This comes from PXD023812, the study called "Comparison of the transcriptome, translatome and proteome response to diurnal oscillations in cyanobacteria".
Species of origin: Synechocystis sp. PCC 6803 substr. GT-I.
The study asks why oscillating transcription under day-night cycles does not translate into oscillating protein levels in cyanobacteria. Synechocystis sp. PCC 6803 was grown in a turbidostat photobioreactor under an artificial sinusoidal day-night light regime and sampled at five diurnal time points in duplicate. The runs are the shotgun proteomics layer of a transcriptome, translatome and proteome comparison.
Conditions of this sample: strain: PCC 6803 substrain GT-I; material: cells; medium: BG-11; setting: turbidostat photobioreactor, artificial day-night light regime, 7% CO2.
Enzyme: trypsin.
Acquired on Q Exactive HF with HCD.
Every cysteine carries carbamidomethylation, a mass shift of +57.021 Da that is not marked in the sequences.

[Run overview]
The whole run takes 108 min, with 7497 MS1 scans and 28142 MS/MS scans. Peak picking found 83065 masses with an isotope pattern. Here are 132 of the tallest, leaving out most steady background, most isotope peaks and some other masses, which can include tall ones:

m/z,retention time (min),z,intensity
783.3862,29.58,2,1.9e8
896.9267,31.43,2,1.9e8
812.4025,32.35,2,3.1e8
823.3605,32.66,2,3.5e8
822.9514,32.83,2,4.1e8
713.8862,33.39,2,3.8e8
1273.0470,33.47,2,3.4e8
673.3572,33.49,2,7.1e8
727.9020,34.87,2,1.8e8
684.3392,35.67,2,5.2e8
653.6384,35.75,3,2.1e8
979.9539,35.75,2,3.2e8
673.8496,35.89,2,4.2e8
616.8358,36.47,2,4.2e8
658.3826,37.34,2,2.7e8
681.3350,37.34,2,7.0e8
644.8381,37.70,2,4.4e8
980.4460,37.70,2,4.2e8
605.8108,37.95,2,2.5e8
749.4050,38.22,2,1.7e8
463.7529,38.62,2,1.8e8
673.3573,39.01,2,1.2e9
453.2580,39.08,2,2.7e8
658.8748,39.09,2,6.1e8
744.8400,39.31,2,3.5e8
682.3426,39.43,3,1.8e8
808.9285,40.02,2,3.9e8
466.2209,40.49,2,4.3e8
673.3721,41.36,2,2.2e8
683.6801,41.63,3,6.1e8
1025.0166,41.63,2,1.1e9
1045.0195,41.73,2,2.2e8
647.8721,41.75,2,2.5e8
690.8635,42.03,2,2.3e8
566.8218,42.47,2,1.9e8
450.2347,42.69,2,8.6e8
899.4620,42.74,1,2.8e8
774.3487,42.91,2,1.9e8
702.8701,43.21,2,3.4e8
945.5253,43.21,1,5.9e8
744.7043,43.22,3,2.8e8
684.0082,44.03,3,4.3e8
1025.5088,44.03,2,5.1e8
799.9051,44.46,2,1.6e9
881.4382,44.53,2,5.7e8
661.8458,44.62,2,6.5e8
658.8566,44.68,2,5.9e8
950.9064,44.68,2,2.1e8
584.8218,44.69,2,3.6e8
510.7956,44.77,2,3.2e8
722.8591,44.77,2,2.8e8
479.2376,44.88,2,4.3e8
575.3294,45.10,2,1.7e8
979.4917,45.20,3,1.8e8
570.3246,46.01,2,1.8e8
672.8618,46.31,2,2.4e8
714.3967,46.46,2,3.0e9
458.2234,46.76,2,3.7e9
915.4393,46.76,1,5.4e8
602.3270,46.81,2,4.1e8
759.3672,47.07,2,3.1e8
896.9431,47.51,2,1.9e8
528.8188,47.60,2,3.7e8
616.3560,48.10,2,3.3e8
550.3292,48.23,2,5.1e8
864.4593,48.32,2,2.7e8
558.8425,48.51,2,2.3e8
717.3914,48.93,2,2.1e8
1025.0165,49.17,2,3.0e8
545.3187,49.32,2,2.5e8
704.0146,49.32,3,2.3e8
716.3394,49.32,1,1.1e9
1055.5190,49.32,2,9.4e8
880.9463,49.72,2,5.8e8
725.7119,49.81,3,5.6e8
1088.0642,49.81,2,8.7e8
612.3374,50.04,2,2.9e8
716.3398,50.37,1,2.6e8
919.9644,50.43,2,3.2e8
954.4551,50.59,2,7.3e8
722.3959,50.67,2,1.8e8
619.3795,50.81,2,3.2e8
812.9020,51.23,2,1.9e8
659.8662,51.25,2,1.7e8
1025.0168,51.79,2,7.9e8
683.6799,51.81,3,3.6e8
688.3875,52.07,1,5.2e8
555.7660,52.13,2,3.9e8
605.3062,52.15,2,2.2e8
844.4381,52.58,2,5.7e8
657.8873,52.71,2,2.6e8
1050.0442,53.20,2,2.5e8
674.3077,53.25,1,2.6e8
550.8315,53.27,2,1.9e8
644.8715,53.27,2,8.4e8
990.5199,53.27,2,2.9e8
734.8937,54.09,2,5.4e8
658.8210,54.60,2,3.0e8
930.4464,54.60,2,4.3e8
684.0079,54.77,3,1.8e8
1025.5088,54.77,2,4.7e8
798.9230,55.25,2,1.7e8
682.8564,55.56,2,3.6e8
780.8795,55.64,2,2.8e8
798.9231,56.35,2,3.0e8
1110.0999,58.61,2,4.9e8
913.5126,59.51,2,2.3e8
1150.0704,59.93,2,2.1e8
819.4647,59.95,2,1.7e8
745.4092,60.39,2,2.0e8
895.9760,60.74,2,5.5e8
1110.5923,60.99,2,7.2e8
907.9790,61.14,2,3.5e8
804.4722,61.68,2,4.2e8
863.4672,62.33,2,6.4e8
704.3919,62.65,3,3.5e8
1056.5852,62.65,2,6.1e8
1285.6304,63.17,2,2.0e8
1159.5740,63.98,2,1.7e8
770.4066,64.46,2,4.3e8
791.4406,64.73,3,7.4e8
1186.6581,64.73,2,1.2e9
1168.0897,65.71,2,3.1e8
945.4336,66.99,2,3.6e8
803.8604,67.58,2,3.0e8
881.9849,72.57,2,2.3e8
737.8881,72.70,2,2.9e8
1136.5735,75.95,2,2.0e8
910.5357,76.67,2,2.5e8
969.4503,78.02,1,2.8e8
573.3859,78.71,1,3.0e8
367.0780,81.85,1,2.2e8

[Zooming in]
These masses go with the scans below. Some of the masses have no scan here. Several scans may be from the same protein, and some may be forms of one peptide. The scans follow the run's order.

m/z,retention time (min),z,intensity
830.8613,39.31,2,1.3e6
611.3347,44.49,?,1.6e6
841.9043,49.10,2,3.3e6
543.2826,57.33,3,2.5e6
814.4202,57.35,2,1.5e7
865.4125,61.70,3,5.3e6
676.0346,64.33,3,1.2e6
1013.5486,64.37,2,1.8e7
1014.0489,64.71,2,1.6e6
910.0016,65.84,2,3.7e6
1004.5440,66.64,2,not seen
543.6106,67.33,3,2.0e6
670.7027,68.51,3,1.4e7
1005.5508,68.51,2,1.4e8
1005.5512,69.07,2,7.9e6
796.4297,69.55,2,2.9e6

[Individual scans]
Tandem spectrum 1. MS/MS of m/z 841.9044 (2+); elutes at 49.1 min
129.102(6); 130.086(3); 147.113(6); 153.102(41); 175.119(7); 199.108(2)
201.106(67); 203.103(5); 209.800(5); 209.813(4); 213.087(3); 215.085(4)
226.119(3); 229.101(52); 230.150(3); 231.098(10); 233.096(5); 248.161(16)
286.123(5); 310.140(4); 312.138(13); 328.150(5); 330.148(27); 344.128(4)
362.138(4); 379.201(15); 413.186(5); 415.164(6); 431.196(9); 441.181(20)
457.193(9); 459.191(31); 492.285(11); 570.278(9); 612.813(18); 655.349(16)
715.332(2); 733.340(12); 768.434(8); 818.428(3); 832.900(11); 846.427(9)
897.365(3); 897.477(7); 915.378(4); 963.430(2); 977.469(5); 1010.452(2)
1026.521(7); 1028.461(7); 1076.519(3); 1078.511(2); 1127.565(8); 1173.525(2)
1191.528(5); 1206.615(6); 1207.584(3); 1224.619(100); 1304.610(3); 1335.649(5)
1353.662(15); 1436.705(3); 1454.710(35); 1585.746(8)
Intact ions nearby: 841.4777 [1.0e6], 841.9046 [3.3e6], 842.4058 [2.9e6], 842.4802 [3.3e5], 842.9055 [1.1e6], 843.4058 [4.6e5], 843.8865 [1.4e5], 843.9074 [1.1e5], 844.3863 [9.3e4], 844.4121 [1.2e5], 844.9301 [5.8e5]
Match: PMTEPTEEIYLMTK
Est. probability: 99%
Assignments: 129.102 (y(1)-H2O), 130.086 (y(1)-NH3), 147.113 (y(1)), 199.108 (PT internal), 201.106 (a(2)), 203.103 (TE-CO internal), 213.087 (TE-H2O internal), 215.085 (MT-H2O internal), 229.101 (b(2)), 230.150 (y(2)-H2O), 231.098 (TE internal), 233.096 (MT internal), 248.161 (y(2)), 310.140 (TEP-H2O internal), 312.138 (b(3)-H2O), 328.150 (TEP internal), 330.148 (b(3)), 344.128 (MTE-H2O internal), 362.138 (MTE internal), 379.201 (y(3)), 431.196 (a(4)), 441.181 (b(4)-H2O), 457.193 (EPTE internal), 459.191 (b(4)), 492.285 (y(4)), 570.278 (PTEEI internal), 612.813 (y(10)(2+)), 655.349 (y(5)), 733.340 (PTEEIY internal), 768.434 (y(6)), 832.900 (p-H2O(2+)), 897.365 (b(8)-H2O), 897.477 (y(7)), 915.378 (b(8)), 1010.452 (b(9)-H2O), 1026.521 (y(8)), 1028.461 (b(9)), 1127.565 (y(9)), 1191.528 (b(10)), 1206.615 (y(10)-H2O), 1207.584 (y(10)-NH3), 1224.619 (y(10)), 1304.610 (b(11)), 1335.649 (y(11)-H2O), 1353.662 (y(11)), 1436.705 (y(12)-H2O), 1454.710 (y(12)), 1585.746 (y(13))

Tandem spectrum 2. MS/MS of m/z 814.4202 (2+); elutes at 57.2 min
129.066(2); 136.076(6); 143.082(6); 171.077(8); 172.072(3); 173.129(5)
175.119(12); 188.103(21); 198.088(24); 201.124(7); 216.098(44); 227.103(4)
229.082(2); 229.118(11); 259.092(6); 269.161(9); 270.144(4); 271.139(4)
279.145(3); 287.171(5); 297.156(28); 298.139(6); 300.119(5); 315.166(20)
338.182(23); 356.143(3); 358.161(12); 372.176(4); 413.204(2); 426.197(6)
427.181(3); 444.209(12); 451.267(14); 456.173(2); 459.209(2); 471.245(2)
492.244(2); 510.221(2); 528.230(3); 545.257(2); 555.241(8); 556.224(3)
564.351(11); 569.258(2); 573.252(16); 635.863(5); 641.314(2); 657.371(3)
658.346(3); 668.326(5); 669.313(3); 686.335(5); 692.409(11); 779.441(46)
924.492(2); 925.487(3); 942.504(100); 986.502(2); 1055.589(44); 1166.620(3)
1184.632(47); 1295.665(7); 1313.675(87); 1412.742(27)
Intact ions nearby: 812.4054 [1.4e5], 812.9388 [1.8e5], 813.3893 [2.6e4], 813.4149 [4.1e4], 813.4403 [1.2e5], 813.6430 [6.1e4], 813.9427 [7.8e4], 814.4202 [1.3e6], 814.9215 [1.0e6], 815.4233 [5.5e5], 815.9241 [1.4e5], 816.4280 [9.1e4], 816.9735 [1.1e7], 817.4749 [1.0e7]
Match: NTVEEIYSQLIYR
Est. probability: 99%
Assignments: 136.076 (Y immonium), 173.129 (TV-CO internal), 175.119 (y(1)), 188.103 (a(2)), 198.088 (b(2)-H2O), 201.124 (TV internal), 216.098 (b(2)), 229.118 (VE internal), 259.092 (EE internal), 287.171 (a(3)), 297.156 (b(3)-H2O), 298.139 (b(3)-NH3), 315.166 (b(3)), 338.182 (y(2)), 358.161 (VEE internal), 372.176 (EEI internal), 426.197 (b(4)-H2O), 427.181 (b(4)-NH3), 444.209 (b(4)), 451.267 (y(3)), 459.209 (TVEE internal), 471.245 (VEEI internal), 492.244 (IYSQ internal), 545.257 (a(5)), 555.241 (b(5)-H2O), 556.224 (b(5)-NH3), 564.351 (y(4)), 573.252 (b(5)), 668.326 (b(6)-H2O), 669.313 (b(6)-NH3), 686.335 (b(6)), 692.409 (y(5)), 779.441 (y(6)), 924.492 (y(7)-H2O), 925.487 (y(7)-NH3), 942.504 (y(7)), 1055.589 (y(8)), 1166.620 (y(9)-H2O), 1184.632 (y(9)), 1295.665 (y(10)-H2O), 1313.675 (y(10)), 1412.742 (y(11))

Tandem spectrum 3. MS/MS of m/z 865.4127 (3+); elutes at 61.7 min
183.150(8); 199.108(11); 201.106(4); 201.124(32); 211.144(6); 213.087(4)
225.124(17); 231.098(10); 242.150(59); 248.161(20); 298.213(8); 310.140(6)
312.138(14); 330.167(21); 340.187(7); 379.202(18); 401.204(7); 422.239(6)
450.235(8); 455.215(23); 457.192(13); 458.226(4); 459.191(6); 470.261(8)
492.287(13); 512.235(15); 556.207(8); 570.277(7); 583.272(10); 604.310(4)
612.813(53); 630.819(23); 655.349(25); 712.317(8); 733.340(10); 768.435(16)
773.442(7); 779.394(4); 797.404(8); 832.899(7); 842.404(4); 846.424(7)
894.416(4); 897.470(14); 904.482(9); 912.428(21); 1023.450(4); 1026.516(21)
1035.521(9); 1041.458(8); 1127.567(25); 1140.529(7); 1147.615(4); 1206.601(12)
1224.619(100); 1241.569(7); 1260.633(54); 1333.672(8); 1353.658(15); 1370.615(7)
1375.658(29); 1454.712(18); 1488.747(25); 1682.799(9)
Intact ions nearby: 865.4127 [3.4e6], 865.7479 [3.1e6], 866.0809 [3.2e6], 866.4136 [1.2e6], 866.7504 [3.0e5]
Relative to scan 1, the neutral mass is about 911.42 Da heavier. The peaks in common include scan 1's y(6), y(7), y(8), y(9), y(10), y(10)(2+), y(11) and y(12). Shifted by that mass: that scan's b(2) to 1140.529 (b(11) here), b(3) to 1241.569 (b(12) here), b(4) to 1370.615 (b(13) here).
Match: SIEAGPLEDPMTEPTEEIYLMTK
Est. probability: 99%
Assignments: 183.150 (PL-CO internal), 199.108 (PT internal), 201.124 (b(2)), 211.144 (PL internal), 213.087 (DP internal), 231.098 (TE internal), 248.161 (y(2)), 330.167 (b(3)), 340.187 (PLE internal), 379.202 (y(3)), 401.204 (b(4)), 455.215 (PLED internal), 457.192 (EPTE internal), 458.226 (b(5)), 459.191 (PMTE internal), 492.287 (y(4)), 570.277 (PTEEI internal), 612.813 (y(10)(2+)), 655.349 (y(5)), 733.340 (PTEEIY internal), 768.435 (y(6)), 779.394 (b(8)-H2O), 797.404 (b(8)), 832.899 (y(14)-H2O(2+)), 894.416 (b(9)-H2O), 897.470 (y(7)), 912.428 (b(9)), 1026.516 (y(8)), 1127.567 (y(9)), 1140.529 (b(11)), 1206.601 (y(10)-H2O), 1224.619 (y(10)), 1241.569 (b(12)), 1353.658 (y(11)), 1370.615 (b(13)), 1454.712 (y(12)), 1682.799 (y(14))
Looks chimeric with: LQIDPQMMAELAEIK, 2+, precursor 865.45. Ions: 242.150 (b(2)), 470.261 (b(4)), 773.442 (y(7)), 904.482 (y(8)), 1035.521 (y(9)), 1260.633 (y(11)), 1375.658 (y(12)), 1488.747 (y(13))

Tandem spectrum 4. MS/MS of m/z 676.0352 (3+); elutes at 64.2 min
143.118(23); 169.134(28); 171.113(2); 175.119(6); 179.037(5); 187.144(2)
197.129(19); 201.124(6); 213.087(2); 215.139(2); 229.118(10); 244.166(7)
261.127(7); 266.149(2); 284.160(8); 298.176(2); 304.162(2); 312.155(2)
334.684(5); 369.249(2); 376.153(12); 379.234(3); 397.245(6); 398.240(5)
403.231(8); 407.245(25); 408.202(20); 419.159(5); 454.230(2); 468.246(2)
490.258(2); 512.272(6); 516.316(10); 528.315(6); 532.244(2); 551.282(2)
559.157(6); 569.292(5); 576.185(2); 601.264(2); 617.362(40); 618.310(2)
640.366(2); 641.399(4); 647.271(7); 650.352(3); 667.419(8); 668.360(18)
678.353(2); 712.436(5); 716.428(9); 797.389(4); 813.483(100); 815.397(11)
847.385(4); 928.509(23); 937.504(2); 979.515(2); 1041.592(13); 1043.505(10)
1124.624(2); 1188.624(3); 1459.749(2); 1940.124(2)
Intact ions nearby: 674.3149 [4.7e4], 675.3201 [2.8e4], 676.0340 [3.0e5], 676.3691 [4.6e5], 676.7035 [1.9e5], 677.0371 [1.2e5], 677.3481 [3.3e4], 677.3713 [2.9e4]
Match: GIPVSLN(deam)GVM(ox)LDPVTLVER
Est. probability: 90%
Assignments: 143.118 (a(2)), 169.134 (PV-CO internal), 171.113 (b(2)), 175.119 (y(1)), 187.144 (TL-CO internal), 197.129 (PV internal), 201.124 (SL internal), 213.087 (DP internal), 215.139 (TL internal), 229.118 (LN(deam) internal), 261.127 (M(ox)L internal), 266.149 (PVS-H2O internal), 284.160 (PVS internal), 298.176 (PVT internal), 304.162 (y(2)), 312.155 (DPV internal), 376.153 (M(ox)LD internal), 397.245 (IPVS internal), 398.240 (y(7)-H2O(2+)), 403.231 (y(3)), 407.245 (y(7)(2+)), 419.159 (N(deam)GVM(ox) internal), 512.272 (PVSLN(deam) internal), 516.316 (y(4)), 569.292 (PVSLN(deam)G internal), 617.362 (y(5)), 716.428 (y(6)), 813.483 (y(7)), 928.509 (y(8)), 1041.592 (y(9)), 1124.624 (y(10)-CH4SO), 1188.624 (y(10)), 1459.749 (y(13))

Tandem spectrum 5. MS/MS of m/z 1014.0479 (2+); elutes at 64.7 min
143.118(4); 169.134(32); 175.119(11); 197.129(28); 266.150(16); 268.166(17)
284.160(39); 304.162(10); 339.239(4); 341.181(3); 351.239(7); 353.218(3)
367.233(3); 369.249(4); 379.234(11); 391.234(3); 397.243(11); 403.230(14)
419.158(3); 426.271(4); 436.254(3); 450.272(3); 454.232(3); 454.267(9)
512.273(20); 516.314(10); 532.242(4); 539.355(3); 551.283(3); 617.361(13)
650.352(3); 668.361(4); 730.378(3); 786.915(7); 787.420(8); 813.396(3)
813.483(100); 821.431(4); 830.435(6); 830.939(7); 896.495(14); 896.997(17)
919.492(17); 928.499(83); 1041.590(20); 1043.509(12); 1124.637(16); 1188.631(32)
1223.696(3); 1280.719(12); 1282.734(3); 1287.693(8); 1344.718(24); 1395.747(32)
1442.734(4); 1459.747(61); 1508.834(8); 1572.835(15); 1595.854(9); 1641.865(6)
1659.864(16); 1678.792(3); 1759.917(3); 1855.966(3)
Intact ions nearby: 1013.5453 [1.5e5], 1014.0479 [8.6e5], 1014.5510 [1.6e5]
Match: GIPVSLN(deam)GVM(ox)LDPVTLVER with an M+1 precursor
Est. probability: 90%
Assignments: 143.118 (a(2)), 169.134 (PV-CO internal), 175.119 (y(1)), 197.129 (PV internal), 266.150 (PVS-H2O internal), 268.166 (b(3)), 284.160 (PVS internal), 304.162 (y(2)), 339.239 (a(4)), 367.233 (b(4)), 397.243 (IPVS internal), 403.230 (y(3)), 419.158 (N(deam)GVM(ox) internal), 426.271 (a(5)), 436.254 (b(5)-H2O), 454.267 (b(5)), 512.273 (PVSLN(deam) internal), 516.314 (y(4)), 617.361 (y(5)), 730.378 (y(13)(2+)), 786.915 (y(14)(2+)), 787.420 (y(14)(2+) 13C), 813.483 (y(7)), 830.435 (y(15)(2+)), 830.939 (y(15)(2+) 13C), 919.492 (y(17)-H2O(2+)), 1041.590 (y(9)), 1124.637 (y(10)-CH4SO), 1188.631 (y(10)), 1223.696 (y(11)-CH4SO), 1280.719 (y(12)-CH4SO), 1287.693 (y(11)), 1344.718 (y(12)), 1395.747 (y(13)-CH4SO), 1459.747 (y(13)), 1508.834 (y(14)-CH4SO), 1572.835 (y(14)), 1641.865 (y(15)-H2O), 1659.864 (y(15))

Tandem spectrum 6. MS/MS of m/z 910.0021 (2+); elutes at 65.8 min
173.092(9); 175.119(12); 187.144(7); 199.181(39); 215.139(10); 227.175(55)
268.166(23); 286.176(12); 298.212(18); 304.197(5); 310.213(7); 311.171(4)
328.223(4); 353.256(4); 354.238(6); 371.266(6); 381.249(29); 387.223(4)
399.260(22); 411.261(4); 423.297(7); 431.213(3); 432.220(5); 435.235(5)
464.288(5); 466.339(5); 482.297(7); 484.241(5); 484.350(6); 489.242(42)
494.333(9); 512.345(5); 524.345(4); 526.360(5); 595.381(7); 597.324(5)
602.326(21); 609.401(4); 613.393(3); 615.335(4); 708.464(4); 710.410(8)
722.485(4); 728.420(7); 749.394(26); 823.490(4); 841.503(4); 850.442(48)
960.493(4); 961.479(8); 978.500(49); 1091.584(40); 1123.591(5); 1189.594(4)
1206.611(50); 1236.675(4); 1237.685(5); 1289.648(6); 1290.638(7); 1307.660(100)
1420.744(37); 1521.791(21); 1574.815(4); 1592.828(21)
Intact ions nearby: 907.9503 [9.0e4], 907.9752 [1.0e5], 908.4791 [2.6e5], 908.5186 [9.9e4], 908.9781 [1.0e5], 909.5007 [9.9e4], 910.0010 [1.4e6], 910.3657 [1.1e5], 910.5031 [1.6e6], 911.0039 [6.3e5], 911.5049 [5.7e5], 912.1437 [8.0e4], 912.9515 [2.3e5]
Match: LLATLTDLQTFLGQER
Est. probability: 99%
Assignments: 173.092 (AT internal), 175.119 (y(1)), 187.144 (TL-CO internal), 199.181 (a(2)), 215.139 (TL internal), 227.175 (b(2)), 268.166 (LAT-H2O internal), 286.176 (LAT internal), 298.212 (b(3)), 371.266 (a(4)), 381.249 (b(4)-H2O), 387.223 (ATLT internal), 399.260 (b(4)), 431.213 (TLTD internal), 432.220 (y(3)), 484.350 (a(5)), 489.242 (y(4)), 494.333 (b(5)-H2O), 512.345 (b(5)), 595.381 (b(6)-H2O), 602.326 (y(5)), 613.393 (b(6)), 710.410 (b(7)-H2O), 728.420 (b(7)), 749.394 (y(6)), 823.490 (b(8)-H2O), 841.503 (b(8)), 850.442 (y(7)), 960.493 (y(8)-H2O), 961.479 (y(8)-NH3), 978.500 (y(8)), 1091.584 (y(9)), 1189.594 (y(10)-NH3), 1206.611 (y(10)), 1289.648 (y(11)-H2O), 1290.638 (y(11)-NH3), 1307.660 (y(11)), 1420.744 (y(12)), 1521.791 (y(13)), 1574.815 (y(14)-H2O), 1592.828 (y(14))

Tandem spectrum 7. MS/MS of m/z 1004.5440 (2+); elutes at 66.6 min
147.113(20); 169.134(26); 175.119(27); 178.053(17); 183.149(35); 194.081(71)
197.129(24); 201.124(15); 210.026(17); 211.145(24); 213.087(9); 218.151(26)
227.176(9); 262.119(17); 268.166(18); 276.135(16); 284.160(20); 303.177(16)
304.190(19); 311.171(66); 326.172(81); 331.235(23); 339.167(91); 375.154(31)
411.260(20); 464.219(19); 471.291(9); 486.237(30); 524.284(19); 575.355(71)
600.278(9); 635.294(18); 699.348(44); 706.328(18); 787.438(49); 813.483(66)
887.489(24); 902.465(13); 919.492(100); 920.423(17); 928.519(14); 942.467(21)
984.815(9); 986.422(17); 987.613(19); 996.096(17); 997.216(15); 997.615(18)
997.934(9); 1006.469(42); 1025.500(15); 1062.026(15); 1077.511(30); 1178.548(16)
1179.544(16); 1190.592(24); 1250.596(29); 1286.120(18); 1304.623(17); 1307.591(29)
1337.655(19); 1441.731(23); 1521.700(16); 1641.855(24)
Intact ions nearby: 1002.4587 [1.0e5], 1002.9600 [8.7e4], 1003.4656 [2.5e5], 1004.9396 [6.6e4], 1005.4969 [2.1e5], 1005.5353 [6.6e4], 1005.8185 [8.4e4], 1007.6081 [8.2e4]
Match: GIPVSLN(-nh3)GVM(ox)LDPVTLVER
Est. probability: 35%
Assignments: 175.119 (y(1)), 268.166 (b(3)), 813.483 (y(7)), 887.489 (y(17)-CH4SO(2+)), 919.492 (y(17)(2+)), 928.519 (y(8)), 1441.731 (y(13)), 1641.855 (y(15))

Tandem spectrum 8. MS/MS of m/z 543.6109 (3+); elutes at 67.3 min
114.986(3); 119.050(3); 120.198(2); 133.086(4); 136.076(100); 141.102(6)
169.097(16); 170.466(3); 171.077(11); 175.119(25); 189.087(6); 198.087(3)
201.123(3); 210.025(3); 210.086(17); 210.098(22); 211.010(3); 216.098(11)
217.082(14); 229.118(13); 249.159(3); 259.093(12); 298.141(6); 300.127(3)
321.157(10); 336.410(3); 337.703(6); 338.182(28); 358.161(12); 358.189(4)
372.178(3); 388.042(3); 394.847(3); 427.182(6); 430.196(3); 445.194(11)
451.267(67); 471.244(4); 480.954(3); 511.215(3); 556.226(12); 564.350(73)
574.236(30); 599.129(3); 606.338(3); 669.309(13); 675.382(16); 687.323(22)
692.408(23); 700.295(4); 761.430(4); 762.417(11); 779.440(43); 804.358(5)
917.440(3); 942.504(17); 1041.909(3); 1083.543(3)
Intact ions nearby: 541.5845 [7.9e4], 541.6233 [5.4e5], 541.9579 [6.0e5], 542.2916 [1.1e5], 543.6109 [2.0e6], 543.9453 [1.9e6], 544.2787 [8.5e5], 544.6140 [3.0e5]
Relative to scan 2, the neutral mass is about 0.99 Da heavier. Recurring here: scan 2's y(1), y(2), y(3), y(4), y(5), y(6) and y(7). Shifted by that mass: that scan's b(2) to 217.082, b(4) to 445.194, b(5) to 574.236, b(6) to 687.323.
Match: N(deam)TVEEIYSQLIYR
Est. probability: 98%
Assignments: 136.076 (Y immonium), 175.119 (y(1)), 189.087 (a(2)), 198.087 (SQ-H2O internal), 201.123 (TV internal), 216.098 (SQ internal), 217.082 (b(2)), 229.118 (VE internal), 259.093 (EE internal), 298.141 (b(3)-H2O), 321.157 (y(2)-NH3), 338.182 (y(2)), 358.161 (VEE internal), 372.178 (EEI internal), 427.182 (b(4)-H2O), 445.194 (b(4)), 451.267 (y(3)), 471.244 (VEEI internal), 556.226 (b(5)-H2O), 564.350 (y(4)), 574.236 (b(5)), 669.309 (b(6)-H2O), 675.382 (y(5)-NH3), 687.323 (b(6)), 692.408 (y(5)), 761.430 (y(6)-H2O), 762.417 (y(6)-NH3), 779.440 (y(6)), 942.504 (y(7))

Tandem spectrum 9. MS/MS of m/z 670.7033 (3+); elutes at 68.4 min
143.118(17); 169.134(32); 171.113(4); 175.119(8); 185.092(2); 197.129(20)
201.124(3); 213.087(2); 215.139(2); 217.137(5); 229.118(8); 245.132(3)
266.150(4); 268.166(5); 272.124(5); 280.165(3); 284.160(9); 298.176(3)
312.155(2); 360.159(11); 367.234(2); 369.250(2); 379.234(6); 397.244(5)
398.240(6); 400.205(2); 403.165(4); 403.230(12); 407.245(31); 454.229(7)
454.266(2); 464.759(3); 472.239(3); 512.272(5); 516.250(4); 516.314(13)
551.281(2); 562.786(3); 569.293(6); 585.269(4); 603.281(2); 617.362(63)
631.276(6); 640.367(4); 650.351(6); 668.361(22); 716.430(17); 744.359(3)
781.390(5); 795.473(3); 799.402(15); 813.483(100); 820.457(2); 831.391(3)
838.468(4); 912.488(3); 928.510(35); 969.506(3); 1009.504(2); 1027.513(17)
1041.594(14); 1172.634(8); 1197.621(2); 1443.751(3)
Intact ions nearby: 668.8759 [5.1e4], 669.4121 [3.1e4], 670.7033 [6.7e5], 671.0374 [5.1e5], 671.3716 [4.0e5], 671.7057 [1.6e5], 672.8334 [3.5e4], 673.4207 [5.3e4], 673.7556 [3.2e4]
Against scan 4, this peptide measures about 16.00 Da lighter. Shared peaks include scan 4's y(3), y(4), y(5), y(6), y(7), y(7)(2+), y(8) and y(9). Shifted by that mass: scan 4's y(10) to 1172.634, y(13) to 1443.751.
Match: GIPVSLN(deam)GVMLDPVTLVER
Est. probability: 95%
Assignments: 143.118 (a(2)), 169.134 (PV-CO internal), 171.113 (b(2)), 175.119 (y(1)), 185.092 (DP-CO internal), 197.129 (PV internal), 201.124 (SL internal), 213.087 (DP internal), 215.139 (TL internal), 217.137 (ML-CO internal), 229.118 (LN(deam) internal), 245.132 (ML internal), 266.150 (PVS-H2O internal), 268.166 (b(3)), 272.124 (N(deam)GV internal), 280.165 (PVT-H2O internal), 284.160 (PVS internal), 298.176 (PVT internal), 312.155 (DPV internal), 360.159 (MLD internal), 367.234 (b(4)), 397.244 (IPVS internal), 398.240 (y(7)-H2O(2+)), 403.165 (N(deam)GVM internal), 403.230 (y(3)), 407.245 (y(7)(2+)), 454.266 (b(5)), 464.759 (y(8)(2+)), 512.272 (PVSLN(deam) internal), 516.314 (y(4)), 569.293 (PVSLN(deam)G internal), 617.362 (y(5)), 716.430 (y(6)), 795.473 (y(7)-H2O), 813.483 (y(7)), 820.457 (b(9)-H2O), 838.468 (b(9)), 928.510 (y(8)), 969.506 (b(10)), 1041.594 (y(9)), 1172.634 (y(10)), 1197.621 (b(12)), 1443.751 (y(13))

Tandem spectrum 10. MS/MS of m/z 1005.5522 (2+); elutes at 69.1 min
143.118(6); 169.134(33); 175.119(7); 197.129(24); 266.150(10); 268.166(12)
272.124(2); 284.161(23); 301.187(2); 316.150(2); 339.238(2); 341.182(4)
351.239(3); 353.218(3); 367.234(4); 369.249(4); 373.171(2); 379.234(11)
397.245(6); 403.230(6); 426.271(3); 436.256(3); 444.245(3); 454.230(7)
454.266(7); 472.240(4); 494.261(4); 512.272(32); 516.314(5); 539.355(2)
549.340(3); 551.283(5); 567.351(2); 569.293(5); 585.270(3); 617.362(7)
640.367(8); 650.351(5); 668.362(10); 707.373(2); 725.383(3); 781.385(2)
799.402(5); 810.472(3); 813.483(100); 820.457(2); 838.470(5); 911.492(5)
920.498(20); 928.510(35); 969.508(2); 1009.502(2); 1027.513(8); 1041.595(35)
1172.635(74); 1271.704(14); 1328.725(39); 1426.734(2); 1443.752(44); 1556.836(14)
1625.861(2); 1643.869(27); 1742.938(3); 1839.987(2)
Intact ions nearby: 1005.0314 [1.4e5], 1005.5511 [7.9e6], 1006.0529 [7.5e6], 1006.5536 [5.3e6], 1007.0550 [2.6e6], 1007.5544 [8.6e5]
Same neutral mass as scan 9, at another charge. Shared peaks include that scan's y(3), y(4), y(5), y(7), y(8), y(9), y(10) and y(13).
Match: GIPVSLN(deam)GVMLDPVTLVER
Est. probability: 99%
Assignments: 143.118 (a(2)), 169.134 (PV-CO internal), 175.119 (y(1)), 197.129 (PV internal), 266.150 (PVS-H2O internal), 268.166 (b(3)), 272.124 (N(deam)GV internal), 284.161 (PVS internal), 316.150 (SLN(deam) internal), 339.238 (a(4)), 367.234 (b(4)), 373.171 (SLN(deam)G internal), 397.245 (IPVS internal), 403.230 (y(3)), 426.271 (a(5)), 436.256 (b(5)-H2O), 454.266 (b(5)), 512.272 (PVSLN(deam) internal), 516.314 (y(4)), 539.355 (a(6)), 549.340 (b(6)-H2O), 567.351 (b(6)), 569.293 (PVSLN(deam)G internal), 617.362 (y(5)), 810.472 (a(9)), 813.483 (y(7)), 820.457 (b(9)-H2O), 838.470 (b(9)), 911.492 (y(8)-NH3), 920.498 (y(17)(2+)), 928.510 (y(8)), 969.508 (b(10)), 1041.595 (y(9)), 1172.635 (y(10)), 1271.704 (y(11)), 1328.725 (y(12)), 1426.734 (y(13)-NH3), 1443.752 (y(13)), 1556.836 (y(14)), 1625.861 (y(15)-H2O), 1643.869 (y(15)), 1742.938 (y(16)), 1839.987 (y(17))

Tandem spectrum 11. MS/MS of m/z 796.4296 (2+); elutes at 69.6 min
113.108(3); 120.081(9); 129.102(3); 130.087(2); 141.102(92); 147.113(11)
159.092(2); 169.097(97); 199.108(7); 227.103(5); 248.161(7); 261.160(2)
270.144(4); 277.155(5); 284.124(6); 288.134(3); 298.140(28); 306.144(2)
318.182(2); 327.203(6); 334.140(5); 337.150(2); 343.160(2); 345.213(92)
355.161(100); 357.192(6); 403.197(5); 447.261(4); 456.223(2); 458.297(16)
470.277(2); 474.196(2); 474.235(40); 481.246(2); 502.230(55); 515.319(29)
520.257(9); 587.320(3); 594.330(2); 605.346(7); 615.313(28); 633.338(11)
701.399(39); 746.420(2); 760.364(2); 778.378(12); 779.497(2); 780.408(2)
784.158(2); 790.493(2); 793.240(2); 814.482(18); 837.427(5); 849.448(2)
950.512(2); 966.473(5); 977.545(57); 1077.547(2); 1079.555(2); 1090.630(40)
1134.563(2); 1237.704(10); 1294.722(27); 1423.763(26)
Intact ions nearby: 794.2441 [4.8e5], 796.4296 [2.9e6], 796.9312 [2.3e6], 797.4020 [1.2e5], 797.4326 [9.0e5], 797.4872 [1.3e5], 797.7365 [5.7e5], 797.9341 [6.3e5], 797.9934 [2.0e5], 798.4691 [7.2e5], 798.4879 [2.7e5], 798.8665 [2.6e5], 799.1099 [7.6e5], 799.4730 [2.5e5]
Match: (+26)-AAEGFIYIWGLPTK
Est. probability: 85%
Assignments: 120.081 (F immonium), 129.102 (y(1)-H2O), 130.087 (y(1)-NH3), 141.102 (a(2)), 147.113 (y(1)), 159.092 (W immonium), 169.097 (b(2)), 199.108 (PT internal), 248.161 (y(2)), 261.160 (FI internal), 270.144 (a(3)), 277.155 (IY internal), 298.140 (b(3)), 318.182 (GFI internal), 327.203 (y(3)-H2O), 334.140 (EGF internal), 337.150 (b(4)-H2O), 345.213 (y(3)), 355.161 (b(4)), 357.192 (IWG internal), 458.297 (y(4)), 470.277 (IWGL internal), 474.235 (a(5)), 481.246 (GFIY internal), 502.230 (b(5)), 515.319 (y(5)), 520.257 (YIWG internal), 587.320 (a(6)), 615.313 (b(6)), 701.399 (y(6)), 760.364 (b(7)-H2O), 778.378 (b(7)), 814.482 (y(7)), 977.545 (y(8)), 1077.547 (b(9)), 1090.630 (y(9)), 1134.563 (b(10)), 1237.704 (y(10)), 1294.722 (y(11)), 1423.763 (y(12))

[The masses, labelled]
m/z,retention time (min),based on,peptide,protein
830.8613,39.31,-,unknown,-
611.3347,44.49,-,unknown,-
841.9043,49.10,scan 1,PMTEPTEEIYLMTK,argG
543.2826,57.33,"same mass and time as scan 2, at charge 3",NTVEEIYSQLIYR,argG
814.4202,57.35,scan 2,NTVEEIYSQLIYR,argG
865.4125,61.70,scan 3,SIEAGPLEDPMTEPTEEIYLMTK,argG
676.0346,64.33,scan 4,GIPVSLN(deam)GVM(ox)LDPVTLVER,argG
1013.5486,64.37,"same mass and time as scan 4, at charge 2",GIPVSLN(deam)GVM(ox)LDPVTLVER,argG
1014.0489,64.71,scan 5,GIPVSLN(deam)GVM(ox)LDPVTLVER with an M+1 precursor,argG
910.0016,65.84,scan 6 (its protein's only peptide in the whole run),LLATLTDLQTFLGQER,rsmI (rests on one peptide)
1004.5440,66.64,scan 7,GIPVSLN(-nh3)GVM(ox)LDPVTLVER (only a guess),"argG, if the peptide is right"
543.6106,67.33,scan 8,N(deam)TVEEIYSQLIYR,argG
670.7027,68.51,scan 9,GIPVSLN(deam)GVMLDPVTLVER,argG
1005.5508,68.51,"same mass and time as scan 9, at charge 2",GIPVSLN(deam)GVMLDPVTLVER,argG
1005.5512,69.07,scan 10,GIPVSLN(deam)GVMLDPVTLVER,argG
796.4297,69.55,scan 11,(+26)-AAEGFIYIWGLPTK,argG

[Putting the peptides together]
- Scans 1, 2, 3, 4, 5, 8, 9, 10 and 11: 5 peptides of Argininosuccinate synthase (argG, P77973). These scans cover residues 186-208, 227-245, 303-315 and 379-392 of its 400 residues. Scan 7 may belong here too.